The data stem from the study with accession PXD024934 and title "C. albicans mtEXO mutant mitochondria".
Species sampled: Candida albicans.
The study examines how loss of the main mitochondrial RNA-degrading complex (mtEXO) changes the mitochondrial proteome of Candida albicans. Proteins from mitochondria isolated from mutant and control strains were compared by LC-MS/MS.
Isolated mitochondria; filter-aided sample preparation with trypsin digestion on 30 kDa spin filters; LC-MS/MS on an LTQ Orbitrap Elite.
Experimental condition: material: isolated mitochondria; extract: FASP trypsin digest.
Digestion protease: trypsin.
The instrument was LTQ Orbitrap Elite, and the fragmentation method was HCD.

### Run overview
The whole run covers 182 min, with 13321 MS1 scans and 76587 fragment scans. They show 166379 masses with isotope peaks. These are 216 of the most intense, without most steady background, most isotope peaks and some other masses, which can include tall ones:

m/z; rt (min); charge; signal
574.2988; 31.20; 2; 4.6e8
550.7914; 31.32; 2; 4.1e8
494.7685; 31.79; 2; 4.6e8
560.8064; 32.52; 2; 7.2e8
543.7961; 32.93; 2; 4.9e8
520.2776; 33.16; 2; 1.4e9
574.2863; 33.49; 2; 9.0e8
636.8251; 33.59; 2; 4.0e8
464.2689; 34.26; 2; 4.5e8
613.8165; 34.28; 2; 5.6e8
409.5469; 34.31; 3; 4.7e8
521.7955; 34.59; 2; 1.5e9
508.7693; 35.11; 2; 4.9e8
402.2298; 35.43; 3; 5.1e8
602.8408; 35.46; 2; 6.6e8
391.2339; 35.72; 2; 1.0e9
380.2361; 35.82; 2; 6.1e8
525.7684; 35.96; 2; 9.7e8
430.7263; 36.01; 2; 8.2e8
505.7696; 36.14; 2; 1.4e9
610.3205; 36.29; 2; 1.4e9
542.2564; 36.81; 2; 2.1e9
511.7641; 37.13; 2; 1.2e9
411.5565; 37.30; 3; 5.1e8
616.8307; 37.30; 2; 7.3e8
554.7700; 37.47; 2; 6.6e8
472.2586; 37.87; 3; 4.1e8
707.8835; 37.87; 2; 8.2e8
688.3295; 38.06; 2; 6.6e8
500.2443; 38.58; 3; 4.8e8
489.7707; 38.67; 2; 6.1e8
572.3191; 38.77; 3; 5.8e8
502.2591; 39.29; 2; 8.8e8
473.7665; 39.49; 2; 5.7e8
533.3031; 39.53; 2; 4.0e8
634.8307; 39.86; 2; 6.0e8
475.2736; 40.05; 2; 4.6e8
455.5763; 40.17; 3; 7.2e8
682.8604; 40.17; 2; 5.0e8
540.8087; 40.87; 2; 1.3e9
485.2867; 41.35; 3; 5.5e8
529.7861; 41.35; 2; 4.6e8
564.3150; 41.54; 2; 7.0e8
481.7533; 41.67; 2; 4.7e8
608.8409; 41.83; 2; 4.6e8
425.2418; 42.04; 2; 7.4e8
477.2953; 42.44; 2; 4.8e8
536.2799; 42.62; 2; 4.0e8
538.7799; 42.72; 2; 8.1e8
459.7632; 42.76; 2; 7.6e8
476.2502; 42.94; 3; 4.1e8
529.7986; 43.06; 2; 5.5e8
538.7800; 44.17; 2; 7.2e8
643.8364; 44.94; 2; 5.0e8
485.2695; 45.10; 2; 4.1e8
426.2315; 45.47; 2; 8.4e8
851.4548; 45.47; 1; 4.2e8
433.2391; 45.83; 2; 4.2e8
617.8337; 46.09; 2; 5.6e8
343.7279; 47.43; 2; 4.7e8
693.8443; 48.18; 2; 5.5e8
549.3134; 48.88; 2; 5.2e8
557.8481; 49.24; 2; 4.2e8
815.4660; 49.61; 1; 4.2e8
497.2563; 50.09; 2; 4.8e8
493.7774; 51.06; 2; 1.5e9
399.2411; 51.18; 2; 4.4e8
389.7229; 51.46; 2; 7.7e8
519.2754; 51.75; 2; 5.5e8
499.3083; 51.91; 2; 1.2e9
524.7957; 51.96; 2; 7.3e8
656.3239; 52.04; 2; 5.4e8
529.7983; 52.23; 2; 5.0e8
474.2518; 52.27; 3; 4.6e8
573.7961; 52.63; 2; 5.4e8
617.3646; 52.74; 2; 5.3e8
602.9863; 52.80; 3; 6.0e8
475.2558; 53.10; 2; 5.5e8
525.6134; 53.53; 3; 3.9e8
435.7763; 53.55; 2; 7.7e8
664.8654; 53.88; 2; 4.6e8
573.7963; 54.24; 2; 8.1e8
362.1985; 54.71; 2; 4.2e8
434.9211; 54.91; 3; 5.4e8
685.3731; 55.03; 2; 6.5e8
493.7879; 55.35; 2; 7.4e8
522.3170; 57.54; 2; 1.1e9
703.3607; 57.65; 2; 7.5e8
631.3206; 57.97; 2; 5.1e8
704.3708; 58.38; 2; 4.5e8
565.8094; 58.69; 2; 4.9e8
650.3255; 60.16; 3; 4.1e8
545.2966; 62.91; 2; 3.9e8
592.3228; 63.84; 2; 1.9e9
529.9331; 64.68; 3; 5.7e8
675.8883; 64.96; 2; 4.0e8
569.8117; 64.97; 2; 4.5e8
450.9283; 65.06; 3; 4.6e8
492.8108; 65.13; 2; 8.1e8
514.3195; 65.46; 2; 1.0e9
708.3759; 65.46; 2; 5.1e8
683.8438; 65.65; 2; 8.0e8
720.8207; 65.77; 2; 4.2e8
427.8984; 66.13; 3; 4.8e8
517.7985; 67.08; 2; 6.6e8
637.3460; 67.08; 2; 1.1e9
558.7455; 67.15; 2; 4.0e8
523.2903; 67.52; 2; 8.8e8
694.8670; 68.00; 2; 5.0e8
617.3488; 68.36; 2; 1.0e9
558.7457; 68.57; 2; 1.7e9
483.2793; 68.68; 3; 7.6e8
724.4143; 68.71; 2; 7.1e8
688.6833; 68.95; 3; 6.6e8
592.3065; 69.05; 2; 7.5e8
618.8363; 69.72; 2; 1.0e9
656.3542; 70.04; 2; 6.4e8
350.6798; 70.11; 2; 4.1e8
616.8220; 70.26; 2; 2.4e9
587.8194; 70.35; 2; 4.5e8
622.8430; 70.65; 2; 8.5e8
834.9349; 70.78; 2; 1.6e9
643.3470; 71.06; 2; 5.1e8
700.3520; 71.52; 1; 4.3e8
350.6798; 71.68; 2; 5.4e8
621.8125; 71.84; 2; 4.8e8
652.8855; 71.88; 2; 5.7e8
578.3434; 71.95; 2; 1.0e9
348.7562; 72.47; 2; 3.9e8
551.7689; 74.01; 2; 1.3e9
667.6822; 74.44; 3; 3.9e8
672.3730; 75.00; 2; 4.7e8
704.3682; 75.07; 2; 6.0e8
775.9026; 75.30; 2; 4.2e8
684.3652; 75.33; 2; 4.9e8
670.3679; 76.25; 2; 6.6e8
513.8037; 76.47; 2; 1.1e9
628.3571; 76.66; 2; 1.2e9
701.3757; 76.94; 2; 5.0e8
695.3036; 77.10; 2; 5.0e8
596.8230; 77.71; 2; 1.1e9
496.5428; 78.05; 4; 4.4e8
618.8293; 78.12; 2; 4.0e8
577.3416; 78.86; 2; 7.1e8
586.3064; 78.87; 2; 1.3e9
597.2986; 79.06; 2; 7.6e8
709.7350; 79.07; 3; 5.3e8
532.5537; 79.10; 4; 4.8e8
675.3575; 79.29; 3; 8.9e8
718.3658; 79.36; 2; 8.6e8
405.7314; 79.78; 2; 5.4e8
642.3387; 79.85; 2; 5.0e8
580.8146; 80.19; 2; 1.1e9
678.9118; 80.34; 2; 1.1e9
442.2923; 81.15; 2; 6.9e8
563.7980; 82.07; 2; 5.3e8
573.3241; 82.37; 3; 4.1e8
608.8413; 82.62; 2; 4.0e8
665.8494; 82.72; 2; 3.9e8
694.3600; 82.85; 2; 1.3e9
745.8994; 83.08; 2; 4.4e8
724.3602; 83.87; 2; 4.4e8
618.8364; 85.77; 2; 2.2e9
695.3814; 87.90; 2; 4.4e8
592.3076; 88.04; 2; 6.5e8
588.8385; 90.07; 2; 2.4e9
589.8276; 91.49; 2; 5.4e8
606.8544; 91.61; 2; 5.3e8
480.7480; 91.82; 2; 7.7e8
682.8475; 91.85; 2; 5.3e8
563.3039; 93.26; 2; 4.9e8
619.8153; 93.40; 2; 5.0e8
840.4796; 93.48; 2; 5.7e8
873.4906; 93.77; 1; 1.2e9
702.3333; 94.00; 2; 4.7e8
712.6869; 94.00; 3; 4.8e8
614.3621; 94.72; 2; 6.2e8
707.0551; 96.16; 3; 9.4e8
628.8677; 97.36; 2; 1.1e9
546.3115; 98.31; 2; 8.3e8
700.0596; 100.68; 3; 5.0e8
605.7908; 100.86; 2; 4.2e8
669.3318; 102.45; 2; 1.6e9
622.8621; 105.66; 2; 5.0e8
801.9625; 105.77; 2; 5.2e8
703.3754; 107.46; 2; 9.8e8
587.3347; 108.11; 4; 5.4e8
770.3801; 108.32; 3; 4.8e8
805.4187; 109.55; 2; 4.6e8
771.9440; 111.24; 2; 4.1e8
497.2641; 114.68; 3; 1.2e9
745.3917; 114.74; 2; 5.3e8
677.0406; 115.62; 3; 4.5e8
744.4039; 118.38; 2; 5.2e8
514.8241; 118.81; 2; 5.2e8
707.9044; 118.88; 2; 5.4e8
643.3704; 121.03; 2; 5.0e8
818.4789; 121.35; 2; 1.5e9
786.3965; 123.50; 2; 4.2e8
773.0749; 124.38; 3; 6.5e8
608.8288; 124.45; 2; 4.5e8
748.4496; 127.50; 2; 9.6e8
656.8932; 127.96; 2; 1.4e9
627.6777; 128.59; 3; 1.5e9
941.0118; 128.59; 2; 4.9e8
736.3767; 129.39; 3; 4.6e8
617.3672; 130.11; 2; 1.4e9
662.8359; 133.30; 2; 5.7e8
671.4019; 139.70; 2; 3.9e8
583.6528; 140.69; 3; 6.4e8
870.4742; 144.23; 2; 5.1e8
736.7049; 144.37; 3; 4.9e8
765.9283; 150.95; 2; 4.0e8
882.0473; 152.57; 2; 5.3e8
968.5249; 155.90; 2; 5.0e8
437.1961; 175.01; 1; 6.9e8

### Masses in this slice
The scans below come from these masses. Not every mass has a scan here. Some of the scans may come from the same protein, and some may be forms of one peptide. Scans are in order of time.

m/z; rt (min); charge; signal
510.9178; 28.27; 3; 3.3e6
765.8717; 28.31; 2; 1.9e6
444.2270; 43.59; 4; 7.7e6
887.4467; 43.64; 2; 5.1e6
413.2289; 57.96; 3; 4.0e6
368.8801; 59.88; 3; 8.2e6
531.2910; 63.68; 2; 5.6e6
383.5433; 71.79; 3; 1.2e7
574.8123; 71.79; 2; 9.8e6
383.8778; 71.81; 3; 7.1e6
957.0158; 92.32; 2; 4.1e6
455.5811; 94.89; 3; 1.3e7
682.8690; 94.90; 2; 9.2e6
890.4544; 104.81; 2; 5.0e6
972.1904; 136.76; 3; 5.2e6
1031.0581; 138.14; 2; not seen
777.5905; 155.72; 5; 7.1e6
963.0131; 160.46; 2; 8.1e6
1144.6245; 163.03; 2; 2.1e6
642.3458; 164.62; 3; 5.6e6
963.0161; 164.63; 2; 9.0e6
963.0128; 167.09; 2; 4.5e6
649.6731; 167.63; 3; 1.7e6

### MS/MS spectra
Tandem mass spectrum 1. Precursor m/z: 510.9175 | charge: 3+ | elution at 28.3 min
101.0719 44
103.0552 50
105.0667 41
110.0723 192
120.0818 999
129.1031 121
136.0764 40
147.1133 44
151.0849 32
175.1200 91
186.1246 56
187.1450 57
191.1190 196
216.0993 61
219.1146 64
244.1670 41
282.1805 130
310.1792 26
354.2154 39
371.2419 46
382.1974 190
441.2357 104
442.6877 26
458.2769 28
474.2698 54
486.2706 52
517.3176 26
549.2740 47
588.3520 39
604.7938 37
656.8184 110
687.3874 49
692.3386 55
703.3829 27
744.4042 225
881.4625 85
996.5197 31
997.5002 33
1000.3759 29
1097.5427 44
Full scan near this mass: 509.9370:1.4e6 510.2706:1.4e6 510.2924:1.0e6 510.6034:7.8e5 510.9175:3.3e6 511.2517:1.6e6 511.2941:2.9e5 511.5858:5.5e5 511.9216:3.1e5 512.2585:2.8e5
Sequence: FASQSEHGGTASPVR
Posterior probability: 0.99
Protein: Bifunctional glycerol-3-phosphate/glycerone-phosphate O-acyltransferase (SCT1, A0A1D8PJ38)
Interpreted peaks: 101.0719 (immonium Q), 110.0723 (immonium H), 120.0818 (immonium F), 175.1200 (y1), 186.1246 (y3²⁺), 191.1190 (a2), 216.0993 (internal SQ), 219.1146 (b2), 354.2154 (y3-NH3), 371.2419 (y3), 441.2357 (y9²⁺), 442.6877 (b9-NH3²⁺), 458.2769 (y4), 549.2740 (y11²⁺), 604.7938 (y12-NH3²⁺), 656.8184 (y13²⁺), 687.3874 (y7), 692.3386 (y14²⁺), 744.4042 (y8), 881.4625 (y9), 1097.5427 (y11)

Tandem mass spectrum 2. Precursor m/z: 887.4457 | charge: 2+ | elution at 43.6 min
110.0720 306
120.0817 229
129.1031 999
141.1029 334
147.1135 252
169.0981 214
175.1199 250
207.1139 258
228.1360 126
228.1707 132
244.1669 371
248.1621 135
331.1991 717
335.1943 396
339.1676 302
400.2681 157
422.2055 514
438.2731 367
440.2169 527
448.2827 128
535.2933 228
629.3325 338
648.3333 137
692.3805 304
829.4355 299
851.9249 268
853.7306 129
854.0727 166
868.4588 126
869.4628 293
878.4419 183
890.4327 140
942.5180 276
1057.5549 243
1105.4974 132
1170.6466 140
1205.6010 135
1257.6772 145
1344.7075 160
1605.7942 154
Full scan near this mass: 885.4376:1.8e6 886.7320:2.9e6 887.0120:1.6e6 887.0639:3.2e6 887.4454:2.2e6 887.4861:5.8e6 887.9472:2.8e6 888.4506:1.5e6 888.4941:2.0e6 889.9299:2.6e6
Sequence: APSSSSSLDLHYERPK
Posterior probability: 0.99
Protein: Bifunctional glycerol-3-phosphate/glycerone-phosphate O-acyltransferase (SCT1, A0A1D8PJ38)
Interpreted peaks: 110.0720 (immonium H), 129.1031 (y1-H2O), 141.1029 (a2), 147.1135 (y1), 169.0981 (b2), 228.1360 (a3), 244.1669 (y2), 400.2681 (y3), 629.3325 (y10²⁺), 692.3805 (y5), 829.4355 (y6), 851.9249 (y15²⁺), 878.4419 (prec-H2O²⁺), 942.5180 (y7), 1057.5549 (y8), 1170.6466 (y9), 1257.6772 (y10), 1344.7075 (y11), 1605.7942 (y14)

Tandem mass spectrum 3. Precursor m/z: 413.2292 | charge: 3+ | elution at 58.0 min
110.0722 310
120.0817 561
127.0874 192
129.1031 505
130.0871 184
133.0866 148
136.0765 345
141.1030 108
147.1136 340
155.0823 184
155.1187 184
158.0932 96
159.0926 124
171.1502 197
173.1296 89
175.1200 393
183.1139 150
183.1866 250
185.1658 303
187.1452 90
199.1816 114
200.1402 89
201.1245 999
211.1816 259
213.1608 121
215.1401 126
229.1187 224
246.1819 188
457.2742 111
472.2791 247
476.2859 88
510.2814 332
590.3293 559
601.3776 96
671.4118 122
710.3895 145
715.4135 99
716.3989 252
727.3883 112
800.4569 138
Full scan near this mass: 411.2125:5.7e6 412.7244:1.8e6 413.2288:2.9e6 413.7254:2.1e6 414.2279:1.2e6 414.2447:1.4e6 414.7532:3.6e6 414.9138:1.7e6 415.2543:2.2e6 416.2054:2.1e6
Sequence: VVGPFIDPHTR
Posterior probability: 0.60
Alternative assignments: TPPNLQNEPVK selected as M+1 [0.05]; something else [0.35]
Another sequence also explains some of the peaks.
Protein: SEC14 homolog 3 (PDR17, A0A1D8PGP3), if the peptide is right
Interpreted peaks (top candidate): 110.0722 (immonium H), 120.0817 (immonium F), 158.0932 (y1-NH3), 171.1502 (a2), 175.1200 (y1), 510.2814 (y4), 710.3895 (b7-H2O)

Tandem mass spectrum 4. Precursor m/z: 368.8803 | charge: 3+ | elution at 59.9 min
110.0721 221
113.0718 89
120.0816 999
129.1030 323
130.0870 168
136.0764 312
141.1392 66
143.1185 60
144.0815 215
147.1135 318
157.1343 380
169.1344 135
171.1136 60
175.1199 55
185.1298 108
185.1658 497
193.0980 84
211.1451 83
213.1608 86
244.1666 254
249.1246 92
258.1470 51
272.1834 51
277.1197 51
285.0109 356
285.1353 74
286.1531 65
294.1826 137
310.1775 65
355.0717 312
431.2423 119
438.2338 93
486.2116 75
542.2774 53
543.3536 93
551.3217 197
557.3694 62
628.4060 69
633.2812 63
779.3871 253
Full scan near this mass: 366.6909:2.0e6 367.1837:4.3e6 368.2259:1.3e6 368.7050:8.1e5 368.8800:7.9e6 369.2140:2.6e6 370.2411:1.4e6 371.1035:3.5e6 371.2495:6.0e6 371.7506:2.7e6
Sequence: LVIGYQHFK
Posterior probability: 0.99
Protein: Bifunctional glycerol-3-phosphate/glycerone-phosphate O-acyltransferase (SCT1, A0A1D8PJ38)
Interpreted peaks: 110.0721 (immonium H), 120.0816 (immonium F), 129.1030 (y1-H2O), 130.0870 (y1-NH3), 136.0764 (immonium Y), 143.1185 (internal IG-CO), 147.1135 (y1), 171.1136 (internal IG), 185.1658 (a2), 213.1608 (b2), 285.1353 (internal HF), 294.1826 (y2), 431.2423 (y3), 486.2116 (internal GYQH), 542.2774 (y4-NH3), 779.3871 (y6)

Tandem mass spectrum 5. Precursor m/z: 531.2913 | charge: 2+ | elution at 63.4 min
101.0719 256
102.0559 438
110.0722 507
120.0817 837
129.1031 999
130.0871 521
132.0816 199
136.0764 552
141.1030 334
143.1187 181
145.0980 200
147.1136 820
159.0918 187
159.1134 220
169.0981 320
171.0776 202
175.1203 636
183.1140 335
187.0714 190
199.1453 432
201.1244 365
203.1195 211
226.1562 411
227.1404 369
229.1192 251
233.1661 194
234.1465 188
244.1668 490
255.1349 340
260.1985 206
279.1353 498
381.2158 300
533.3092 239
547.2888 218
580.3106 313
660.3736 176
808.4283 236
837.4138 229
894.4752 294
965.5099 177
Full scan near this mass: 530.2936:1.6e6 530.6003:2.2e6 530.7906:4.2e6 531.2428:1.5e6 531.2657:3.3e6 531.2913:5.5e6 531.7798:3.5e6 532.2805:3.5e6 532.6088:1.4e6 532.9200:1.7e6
Sequence: unidentified

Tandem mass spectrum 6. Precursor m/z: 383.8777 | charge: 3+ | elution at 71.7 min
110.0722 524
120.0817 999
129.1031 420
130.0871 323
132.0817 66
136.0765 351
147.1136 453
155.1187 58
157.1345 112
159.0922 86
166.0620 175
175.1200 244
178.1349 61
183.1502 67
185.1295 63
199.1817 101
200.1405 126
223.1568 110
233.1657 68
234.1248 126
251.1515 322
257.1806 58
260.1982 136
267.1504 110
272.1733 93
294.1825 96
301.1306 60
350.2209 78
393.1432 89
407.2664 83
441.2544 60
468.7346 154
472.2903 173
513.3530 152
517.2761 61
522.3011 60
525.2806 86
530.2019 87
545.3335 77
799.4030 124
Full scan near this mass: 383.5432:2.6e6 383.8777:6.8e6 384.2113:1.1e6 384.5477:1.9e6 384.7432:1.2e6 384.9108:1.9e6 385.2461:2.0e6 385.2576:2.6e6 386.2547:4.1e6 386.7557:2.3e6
Sequence: VLHYNDFLK selected as M+1
Posterior probability: 0.99
Protein: Bifunctional glycerol-3-phosphate/glycerone-phosphate O-acyltransferase (SCT1, A0A1D8PJ38)
Interpreted peaks: 110.0722 (immonium H), 120.0817 (immonium F), 129.1031 (y1-H2O), 130.0871 (y1-NH3), 136.0765 (immonium Y), 147.1136 (y1), 223.1568 (internal LH-CO), 251.1515 (internal LH), 260.1982 (y2), 301.1306 (internal HY), 350.2209 (b3), 393.1432 (internal YND), 407.2664 (y3), 468.7346 (y7²⁺), 525.2806 (y8²⁺), 530.2019 (internal HYND), 799.4030 (y6)

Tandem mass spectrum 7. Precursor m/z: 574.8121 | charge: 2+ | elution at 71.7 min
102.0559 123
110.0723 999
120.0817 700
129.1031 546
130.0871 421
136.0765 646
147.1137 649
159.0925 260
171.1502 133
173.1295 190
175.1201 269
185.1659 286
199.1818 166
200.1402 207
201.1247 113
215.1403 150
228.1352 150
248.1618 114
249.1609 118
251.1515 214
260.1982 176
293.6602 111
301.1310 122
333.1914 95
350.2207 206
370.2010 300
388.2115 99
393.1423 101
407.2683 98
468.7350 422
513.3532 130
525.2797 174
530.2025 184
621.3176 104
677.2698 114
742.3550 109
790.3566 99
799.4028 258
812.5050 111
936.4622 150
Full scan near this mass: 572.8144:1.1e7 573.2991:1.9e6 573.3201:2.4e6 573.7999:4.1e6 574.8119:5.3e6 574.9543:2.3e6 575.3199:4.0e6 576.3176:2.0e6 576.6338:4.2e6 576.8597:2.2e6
Sequence: VLHYNDFLK
Posterior probability: 0.99
Protein: Bifunctional glycerol-3-phosphate/glycerone-phosphate O-acyltransferase (SCT1, A0A1D8PJ38)
Interpreted peaks: 110.0723 (immonium H), 120.0817 (immonium F), 129.1031 (y1-H2O), 130.0871 (y1-NH3), 136.0765 (immonium Y), 147.1137 (y1), 185.1659 (a2), 251.1515 (internal LH), 260.1982 (y2), 301.1310 (internal HY), 350.2207 (b3), 393.1423 (internal YND), 407.2683 (y3), 468.7350 (y7²⁺), 525.2797 (y8²⁺), 530.2025 (internal HYND), 742.3550 (b6), 799.4028 (y6), 936.4622 (y7)

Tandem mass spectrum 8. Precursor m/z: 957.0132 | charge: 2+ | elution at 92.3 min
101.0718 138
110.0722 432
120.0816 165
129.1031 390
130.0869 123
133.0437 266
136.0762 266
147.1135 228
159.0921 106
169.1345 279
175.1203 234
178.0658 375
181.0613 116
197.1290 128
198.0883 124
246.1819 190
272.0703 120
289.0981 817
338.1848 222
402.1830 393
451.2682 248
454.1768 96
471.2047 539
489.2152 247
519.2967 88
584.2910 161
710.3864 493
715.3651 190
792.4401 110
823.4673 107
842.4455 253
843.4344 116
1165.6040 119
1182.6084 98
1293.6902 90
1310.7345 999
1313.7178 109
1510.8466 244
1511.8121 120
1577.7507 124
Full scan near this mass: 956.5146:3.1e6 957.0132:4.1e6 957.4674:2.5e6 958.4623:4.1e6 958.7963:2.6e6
Sequence: C(+57.02)QLSIPVVRPQDC(+57.02)LVK selected as M+1
Posterior probability: 0.90
Protein: Bifunctional glycerol-3-phosphate/glycerone-phosphate O-acyltransferase (SCT1, A0A1D8PJ38)
Interpreted peaks: 101.0718 (immonium Q), 129.1031 (y1-H2O), 130.0869 (y1-NH3), 133.0437 (a1), 147.1135 (y1), 169.1345 (internal PV-CO), 197.1290 (internal PV), 246.1819 (y2), 272.0703 (b2-NH3), 289.0981 (b2), 402.1830 (b3), 471.2047 (b4-H2O), 489.2152 (b4), 519.2967 (y4), 584.2910 (b5-H2O), 1310.7345 (y11), 1510.8466 (y13)

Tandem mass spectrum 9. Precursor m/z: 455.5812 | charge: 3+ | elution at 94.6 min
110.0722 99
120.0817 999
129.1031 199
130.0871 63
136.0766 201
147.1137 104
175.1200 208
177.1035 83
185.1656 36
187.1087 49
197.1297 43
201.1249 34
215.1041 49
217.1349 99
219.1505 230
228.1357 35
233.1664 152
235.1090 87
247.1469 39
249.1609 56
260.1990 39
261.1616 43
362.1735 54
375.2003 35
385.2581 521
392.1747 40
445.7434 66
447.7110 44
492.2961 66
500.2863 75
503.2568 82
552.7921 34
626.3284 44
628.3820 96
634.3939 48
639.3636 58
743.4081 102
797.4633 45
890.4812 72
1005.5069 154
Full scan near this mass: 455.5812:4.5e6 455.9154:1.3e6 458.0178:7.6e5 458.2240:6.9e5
Sequence: IFVDFDKDPLR
Posterior probability: 0.99
Protein: Bifunctional glycerol-3-phosphate/glycerone-phosphate O-acyltransferase (SCT1, A0A1D8PJ38)
Interpreted peaks: 120.0817 (immonium F), 175.1200 (y1), 187.1087 (internal VD-CO), 215.1041 (internal VD), 219.1505 (internal FV-CO), 233.1664 (a2), 247.1469 (internal FV), 261.1616 (b2), 362.1735 (internal FVD), 385.2581 (y3), 445.7434 (y7²⁺), 500.2863 (y4), 503.2568 (y8²⁺), 552.7921 (y9²⁺), 626.3284 (y10²⁺), 628.3820 (y5), 743.4081 (y6), 890.4812 (y7), 1005.5069 (y8)

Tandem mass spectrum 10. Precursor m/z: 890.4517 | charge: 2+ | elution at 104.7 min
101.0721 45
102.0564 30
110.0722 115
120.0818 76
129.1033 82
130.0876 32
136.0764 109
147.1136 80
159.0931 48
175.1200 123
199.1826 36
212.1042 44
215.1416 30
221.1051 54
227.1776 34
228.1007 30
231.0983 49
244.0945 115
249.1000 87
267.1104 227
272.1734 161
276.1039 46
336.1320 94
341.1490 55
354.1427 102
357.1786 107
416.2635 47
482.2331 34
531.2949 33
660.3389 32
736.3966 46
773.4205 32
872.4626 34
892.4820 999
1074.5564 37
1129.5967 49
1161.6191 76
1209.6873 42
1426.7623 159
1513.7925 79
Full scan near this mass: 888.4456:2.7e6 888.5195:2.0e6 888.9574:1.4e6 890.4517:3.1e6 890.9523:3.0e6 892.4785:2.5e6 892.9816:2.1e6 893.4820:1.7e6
Sequence: EHSPSLNELIEDQIR
Posterior probability: 0.99
Protein: NADH dehydrogenase [ubiquinone] 1 alpha subcomplex subunit (CAALFM_C502990WA, Q5AG55)
Interpreted peaks: 101.0721 (immonium Q), 102.0564 (a1), 110.0722 (immonium H), 175.1200 (y1), 249.1000 (b2-H2O), 267.1104 (b2), 336.1320 (b3-H2O), 354.1427 (b3), 357.1786 (internal LNE), 416.2635 (y3), 531.2949 (y4), 660.3389 (y5), 773.4205 (y6), 1129.5967 (y9), 1426.7623 (y12), 1513.7925 (y13)

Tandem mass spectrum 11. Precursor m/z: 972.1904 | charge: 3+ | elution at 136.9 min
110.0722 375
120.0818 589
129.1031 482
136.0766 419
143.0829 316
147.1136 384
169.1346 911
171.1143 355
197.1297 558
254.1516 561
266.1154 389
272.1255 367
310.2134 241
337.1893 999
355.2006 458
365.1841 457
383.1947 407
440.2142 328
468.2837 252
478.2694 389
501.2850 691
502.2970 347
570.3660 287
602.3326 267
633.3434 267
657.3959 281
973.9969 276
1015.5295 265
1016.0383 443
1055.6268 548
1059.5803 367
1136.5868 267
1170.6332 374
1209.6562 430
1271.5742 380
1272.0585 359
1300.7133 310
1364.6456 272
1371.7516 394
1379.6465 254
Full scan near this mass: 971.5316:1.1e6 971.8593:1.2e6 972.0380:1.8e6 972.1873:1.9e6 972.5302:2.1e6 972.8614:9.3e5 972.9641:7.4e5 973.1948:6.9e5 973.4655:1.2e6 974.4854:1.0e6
Sequence: EGPVIFVAAPHHNQFVDPVLLMNQIK selected as M+1
Posterior probability: 0.80
Alternative assignments: EGPVIFVAAPHHN(+0.98)QFVDPVLLMNQIK [0.05]; something else [0.15]
Either deamidation, or the instrument picked a heavier isotope.
Protein: Bifunctional glycerol-3-phosphate/glycerone-phosphate O-acyltransferase (SCT1, A0A1D8PJ38)
Interpreted peaks (top candidate): 110.0722 (immonium H), 120.0818 (immonium F), 129.1031 (y1-H2O), 147.1136 (y1), 254.1516 (internal GPV), 266.1154 (b3-H2O), 310.2134 (internal PVI), 355.2006 (a4), 365.1841 (b4-H2O), 383.1947 (b4), 478.2694 (b5-H2O), 502.2970 (y4), 633.3434 (y5), 1015.5295 (y17²⁺), 1016.0383 (y17²⁺ iso1), 1055.6268 (y9), 1170.6332 (y10), 1209.6562 (y21²⁺)

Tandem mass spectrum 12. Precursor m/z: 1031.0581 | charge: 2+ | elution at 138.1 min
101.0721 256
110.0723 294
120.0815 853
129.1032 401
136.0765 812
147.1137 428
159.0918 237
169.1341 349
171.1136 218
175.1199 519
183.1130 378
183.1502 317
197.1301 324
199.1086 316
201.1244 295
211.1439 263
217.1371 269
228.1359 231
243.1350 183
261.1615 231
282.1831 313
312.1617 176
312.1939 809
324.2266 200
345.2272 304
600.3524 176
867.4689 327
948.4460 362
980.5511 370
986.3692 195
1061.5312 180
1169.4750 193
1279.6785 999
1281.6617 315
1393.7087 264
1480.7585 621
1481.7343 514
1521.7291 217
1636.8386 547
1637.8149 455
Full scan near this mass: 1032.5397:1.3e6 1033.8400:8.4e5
Sequence: TPIIGVSNPSDLPAYITFR
Posterior probability: 0.99
Protein: Phosphoprotein phosphatase (CAALFM_C203780CA, A0A1D8PGZ0)
Interpreted peaks: 120.0815 (immonium F), 136.0765 (immonium Y), 171.1136 (a2), 175.1199 (y1), 183.1502 (internal PI-CO), 199.1086 (b2), 211.1439 (internal PI), 282.1831 (internal LPA), 312.1939 (b3), 867.4689 (y7), 980.5511 (y8), 1279.6785 (y11), 1393.7087 (y12), 1480.7585 (y13), 1636.8386 (y15)

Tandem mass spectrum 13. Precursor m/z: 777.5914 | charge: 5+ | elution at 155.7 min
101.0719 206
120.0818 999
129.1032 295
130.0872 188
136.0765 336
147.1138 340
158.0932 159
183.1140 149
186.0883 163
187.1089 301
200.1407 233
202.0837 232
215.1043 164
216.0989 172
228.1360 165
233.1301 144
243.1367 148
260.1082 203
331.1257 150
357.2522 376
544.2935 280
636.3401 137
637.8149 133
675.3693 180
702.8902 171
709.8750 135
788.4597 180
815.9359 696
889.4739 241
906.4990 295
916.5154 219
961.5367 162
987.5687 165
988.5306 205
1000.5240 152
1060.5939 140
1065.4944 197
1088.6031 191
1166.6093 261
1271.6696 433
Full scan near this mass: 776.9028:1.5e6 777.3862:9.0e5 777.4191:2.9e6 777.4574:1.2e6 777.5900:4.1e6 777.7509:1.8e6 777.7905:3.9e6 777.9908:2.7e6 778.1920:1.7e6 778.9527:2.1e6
Sequence: QVYQMVFDHLLDDGC(+57.02)IGIFPEGGSHDRPDLLPLK selected as M+2
Posterior probability: 0.60
Alternative assignments: something else [0.40]
Protein: Bifunctional glycerol-3-phosphate/glycerone-phosphate O-acyltransferase (SCT1, A0A1D8PJ38), if the peptide is right
Interpreted peaks: 101.0719 (a1), 120.0818 (immonium F), 129.1032 (y1-H2O), 130.0872 (y1-NH3), 136.0765 (immonium Y), 147.1138 (y1), 200.1407 (a2), 202.0837 (internal GGS), 228.1360 (b2), 260.1082 (internal QM), 331.1257 (internal EGGS), 357.2522 (y3), 544.2935 (y15³⁺), 702.8902 (y13²⁺), 815.9359 (y15²⁺), 889.4739 (y16²⁺)

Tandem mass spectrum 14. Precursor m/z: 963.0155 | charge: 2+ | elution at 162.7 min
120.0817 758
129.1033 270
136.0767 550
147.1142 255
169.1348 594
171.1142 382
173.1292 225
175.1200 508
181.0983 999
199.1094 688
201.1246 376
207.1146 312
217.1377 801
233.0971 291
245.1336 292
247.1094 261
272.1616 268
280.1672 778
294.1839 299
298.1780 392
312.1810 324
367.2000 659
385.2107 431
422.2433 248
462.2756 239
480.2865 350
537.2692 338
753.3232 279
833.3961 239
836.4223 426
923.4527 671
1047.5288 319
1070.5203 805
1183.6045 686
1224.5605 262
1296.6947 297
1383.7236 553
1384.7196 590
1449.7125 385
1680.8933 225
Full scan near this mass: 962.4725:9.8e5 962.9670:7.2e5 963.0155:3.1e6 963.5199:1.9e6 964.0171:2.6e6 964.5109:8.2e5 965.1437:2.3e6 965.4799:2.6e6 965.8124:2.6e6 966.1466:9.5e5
Sequence: IMPTVSILFSGEIDQFK
Posterior probability: 0.99
Protein: Translocase of outer membrane 40 kDa subunit (TOM40, Q5AH14)
Interpreted peaks: 120.0817 (immonium F), 129.1033 (y1-H2O), 147.1142 (y1), 217.1377 (a2), 245.1336 (b2), 280.1672 (internal PTV-H2O), 294.1839 (y2), 298.1780 (internal PTV), 385.2107 (internal PTVS), 422.2433 (y3), 537.2692 (y4), 836.4223 (y7), 923.4527 (y8), 1070.5203 (y9), 1183.6045 (y10), 1296.6947 (y11), 1383.7236 (y12), 1384.7196 (y12 iso1), 1680.8933 (y15)

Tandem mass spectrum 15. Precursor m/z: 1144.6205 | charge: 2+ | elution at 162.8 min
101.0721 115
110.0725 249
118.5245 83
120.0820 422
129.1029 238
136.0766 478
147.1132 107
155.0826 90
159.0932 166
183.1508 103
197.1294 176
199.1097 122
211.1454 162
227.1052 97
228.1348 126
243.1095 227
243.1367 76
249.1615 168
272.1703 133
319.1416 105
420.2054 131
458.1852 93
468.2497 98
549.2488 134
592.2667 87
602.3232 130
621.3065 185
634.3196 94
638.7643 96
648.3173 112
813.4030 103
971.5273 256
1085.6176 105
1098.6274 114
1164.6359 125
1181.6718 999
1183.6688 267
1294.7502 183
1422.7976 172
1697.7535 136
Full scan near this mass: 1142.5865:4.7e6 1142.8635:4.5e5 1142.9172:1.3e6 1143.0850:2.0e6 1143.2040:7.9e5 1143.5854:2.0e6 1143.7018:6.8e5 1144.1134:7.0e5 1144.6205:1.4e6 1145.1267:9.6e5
Sequence: LYAGNFAQQLPLPLIVEMNR selected as M+1
Posterior probability: 0.65
Alternative assignments: LYAGN(+0.98)FAQQLPLPLIVEMNR [0.20]; something else [0.15]
Either deamidation, or the instrument picked a heavier isotope.
Protein: Bifunctional glycerol-3-phosphate/glycerone-phosphate O-acyltransferase (SCT1, A0A1D8PJ38)
Interpreted peaks (top candidate): 101.0721 (immonium Q), 120.0820 (immonium F), 136.0766 (immonium Y), 183.1508 (internal LP-CO), 211.1454 (internal LP), 243.1095 (internal AGN), 249.1615 (a2), 319.1416 (internal GNF), 420.2054 (y3), 549.2488 (y4), 648.3173 (y5), 971.5273 (y8), 1164.6359 (y10-NH3), 1181.6718 (y10), 1294.7502 (y11), 1422.7976 (y12)

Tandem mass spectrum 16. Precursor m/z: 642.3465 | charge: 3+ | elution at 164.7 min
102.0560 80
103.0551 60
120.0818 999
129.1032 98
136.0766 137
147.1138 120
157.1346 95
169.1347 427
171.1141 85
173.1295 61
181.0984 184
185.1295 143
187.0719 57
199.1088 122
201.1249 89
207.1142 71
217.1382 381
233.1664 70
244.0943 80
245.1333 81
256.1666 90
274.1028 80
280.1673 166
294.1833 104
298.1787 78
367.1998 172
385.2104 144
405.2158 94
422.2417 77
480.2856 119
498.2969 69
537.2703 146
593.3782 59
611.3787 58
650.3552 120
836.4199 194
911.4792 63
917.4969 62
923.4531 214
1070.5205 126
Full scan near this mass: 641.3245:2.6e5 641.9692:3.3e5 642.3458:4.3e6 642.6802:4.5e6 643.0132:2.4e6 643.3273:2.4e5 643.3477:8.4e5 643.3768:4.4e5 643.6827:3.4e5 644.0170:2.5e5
The same neutral mass as scan 14, at another charge, but 2 min later. Recurring here: scan 14's b2, y1, y2, y3, y4, y7, y8 and y9.
Sequence: IMPTVSILFSGEIDQFK
Posterior probability: 0.99
Protein: Translocase of outer membrane 40 kDa subunit (TOM40, Q5AH14)
Interpreted peaks: 102.0560 (immonium E), 120.0818 (immonium F), 129.1032 (y1-H2O), 147.1138 (y1), 171.1141 (internal PT-CO), 173.1295 (internal TV-CO), 181.0984 (internal PT-H2O), 187.0719 (internal GE), 199.1088 (internal PT), 201.1249 (internal TV), 217.1382 (a2), 244.0943 (internal DQ), 245.1333 (b2), 274.1028 (internal SGE), 280.1673 (internal PTV-H2O), 294.1833 (y2), 298.1787 (internal PTV), 385.2104 (internal PTVS), 405.2158 (y3-NH3), 422.2417 (y3), 498.2969 (internal PTVSI), 537.2703 (y4), 611.3787 (internal PTVSIL), 650.3552 (y5), 836.4199 (y7), 923.4531 (y8), 1070.5205 (y9)

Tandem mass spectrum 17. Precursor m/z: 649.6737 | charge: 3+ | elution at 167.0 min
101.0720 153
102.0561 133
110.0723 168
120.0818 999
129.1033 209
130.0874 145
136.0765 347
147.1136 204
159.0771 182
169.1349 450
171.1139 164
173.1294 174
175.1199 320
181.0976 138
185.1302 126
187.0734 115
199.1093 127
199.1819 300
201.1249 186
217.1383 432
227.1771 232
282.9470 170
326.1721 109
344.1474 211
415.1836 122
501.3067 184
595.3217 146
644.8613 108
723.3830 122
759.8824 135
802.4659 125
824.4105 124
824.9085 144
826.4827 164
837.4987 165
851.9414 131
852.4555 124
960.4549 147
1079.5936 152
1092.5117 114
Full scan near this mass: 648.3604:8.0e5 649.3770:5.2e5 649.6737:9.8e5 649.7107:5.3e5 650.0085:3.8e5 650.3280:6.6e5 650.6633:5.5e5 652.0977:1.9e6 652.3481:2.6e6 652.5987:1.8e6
Sequence: IMPTVSILFSGEIDQFK with a sodium ion in place of a proton (+21.982 Da); the site is not settled
Posterior probability: 0.30
Alternative assignments: something else [0.70]
Protein: Translocase of outer membrane 40 kDa subunit (TOM40, Q5AH14), if the peptide is right
Interpreted peaks: 101.0720 (immonium Q), 120.0818 (immonium F), 129.1033 (y1-H2O), 130.0874 (y1-NH3), 147.1136 (y1), 217.1383 (a2), 837.4987 (b8-H2O), 851.9414 (y15²⁺), 1092.5117 (y9)

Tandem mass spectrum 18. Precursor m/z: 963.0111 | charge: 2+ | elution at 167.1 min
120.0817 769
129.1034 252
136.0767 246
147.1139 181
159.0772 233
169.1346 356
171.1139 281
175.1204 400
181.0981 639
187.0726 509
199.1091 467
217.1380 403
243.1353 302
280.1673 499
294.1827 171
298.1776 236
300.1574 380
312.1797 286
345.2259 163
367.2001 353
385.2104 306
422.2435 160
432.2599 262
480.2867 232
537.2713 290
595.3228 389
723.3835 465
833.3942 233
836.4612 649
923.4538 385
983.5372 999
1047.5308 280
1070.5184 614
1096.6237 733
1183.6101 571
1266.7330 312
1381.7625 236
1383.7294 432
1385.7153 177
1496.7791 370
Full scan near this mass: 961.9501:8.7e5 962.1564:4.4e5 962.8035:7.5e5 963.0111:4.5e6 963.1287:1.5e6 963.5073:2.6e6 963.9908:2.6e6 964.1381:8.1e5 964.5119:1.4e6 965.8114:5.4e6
The same precursor as scan 14, but 4 min later. The peaks in common include scan 14's y1, y2, y3, y4, y8, y9, y10 and y12.
Sequence: IMPTVSILFSGEIDQFK
Posterior probability: 0.99
Protein: Translocase of outer membrane 40 kDa subunit (TOM40, Q5AH14)
Interpreted peaks: 120.0817 (immonium F), 129.1034 (y1-H2O), 147.1139 (y1), 217.1380 (a2), 280.1673 (internal PTV-H2O), 294.1827 (y2), 298.1776 (internal PTV), 385.2104 (internal PTVS), 422.2435 (y3), 537.2713 (y4), 923.4538 (y8), 1070.5184 (y9), 1183.6101 (y10), 1383.7294 (y12)
Likely co-fragmented peptide: DALEDDGLLFLQYSGLR [z=2] - 175.1204 (y1), 187.0726 (b2), 300.1574 (b3), 345.2259 (y3), 432.2599 (y4), 595.3228 (y5), 723.3835 (y6), 983.5372 (y8), 1096.6237 (y9), 1266.7330 (y11), 1381.7625 (y12), 1496.7791 (y13)

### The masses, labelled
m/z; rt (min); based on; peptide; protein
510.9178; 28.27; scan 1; FASQSEHGGTASPVR; SCT1
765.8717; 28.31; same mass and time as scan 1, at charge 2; FASQSEHGGTASPVR; SCT1
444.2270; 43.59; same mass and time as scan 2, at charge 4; APSSSSSLDLHYERPK; SCT1
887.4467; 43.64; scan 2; APSSSSSLDLHYERPK; SCT1
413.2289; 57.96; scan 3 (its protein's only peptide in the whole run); VVGPFIDPHTR (uncertain); PDR17, if the peptide is right (rests on one peptide)
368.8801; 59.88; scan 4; LVIGYQHFK; SCT1
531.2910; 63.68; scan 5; not assigned; -
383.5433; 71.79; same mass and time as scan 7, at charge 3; VLHYNDFLK; SCT1
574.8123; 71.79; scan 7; VLHYNDFLK; SCT1
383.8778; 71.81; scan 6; VLHYNDFLK selected as M+1; SCT1
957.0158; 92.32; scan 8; C(+57.02)QLSIPVVRPQDC(+57.02)LVK selected as M+1; SCT1
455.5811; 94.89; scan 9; IFVDFDKDPLR; SCT1
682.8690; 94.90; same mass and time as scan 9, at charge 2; IFVDFDKDPLR; SCT1
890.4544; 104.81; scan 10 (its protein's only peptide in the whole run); EHSPSLNELIEDQIR; NADH dehydrogenase [ubiquinone] 1 alpha subcomplex subunit (Q5AG55) (rests on one peptide)
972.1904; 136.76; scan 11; EGPVIFVAAPHHNQFVDPVLLMNQIK selected as M+1 (uncertain); SCT1
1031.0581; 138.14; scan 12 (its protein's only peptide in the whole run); TPIIGVSNPSDLPAYITFR; Phosphoprotein phosphatase (A0A1D8PGZ0) (rests on one peptide)
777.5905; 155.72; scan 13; QVYQMVFDHLLDDGC(+57.02)IGIFPEGGSHDRPDLLPLK selected as M+2 (uncertain); SCT1, if the peptide is right
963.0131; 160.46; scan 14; IMPTVSILFSGEIDQFK; TOM40
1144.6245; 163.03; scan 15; LYAGNFAQQLPLPLIVEMNR selected as M+1 (uncertain); SCT1
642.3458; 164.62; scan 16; IMPTVSILFSGEIDQFK; TOM40
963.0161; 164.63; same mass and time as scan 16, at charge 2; IMPTVSILFSGEIDQFK; TOM40
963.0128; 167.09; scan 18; IMPTVSILFSGEIDQFK; TOM40
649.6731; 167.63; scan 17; IMPTVSILFSGEIDQFK + a sodium ion in place of a proton (+21.982 Da) (site open) (only a guess); TOM40, if the peptide is right

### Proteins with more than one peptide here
- Scans 1, 2, 4, 6, 7, 8, 9, 11 and 15: 8 peptides of Bifunctional glycerol-3-phosphate/glycerone-phosphate O-acyltransferase (SCT1, A0A1D8PJ38). These scans cover residues 2-17, 53-78, 105-120, 125-135, 337-356, 358-366, 378-386 and 710-724 of its 770 residues. Scan 13 may belong here too.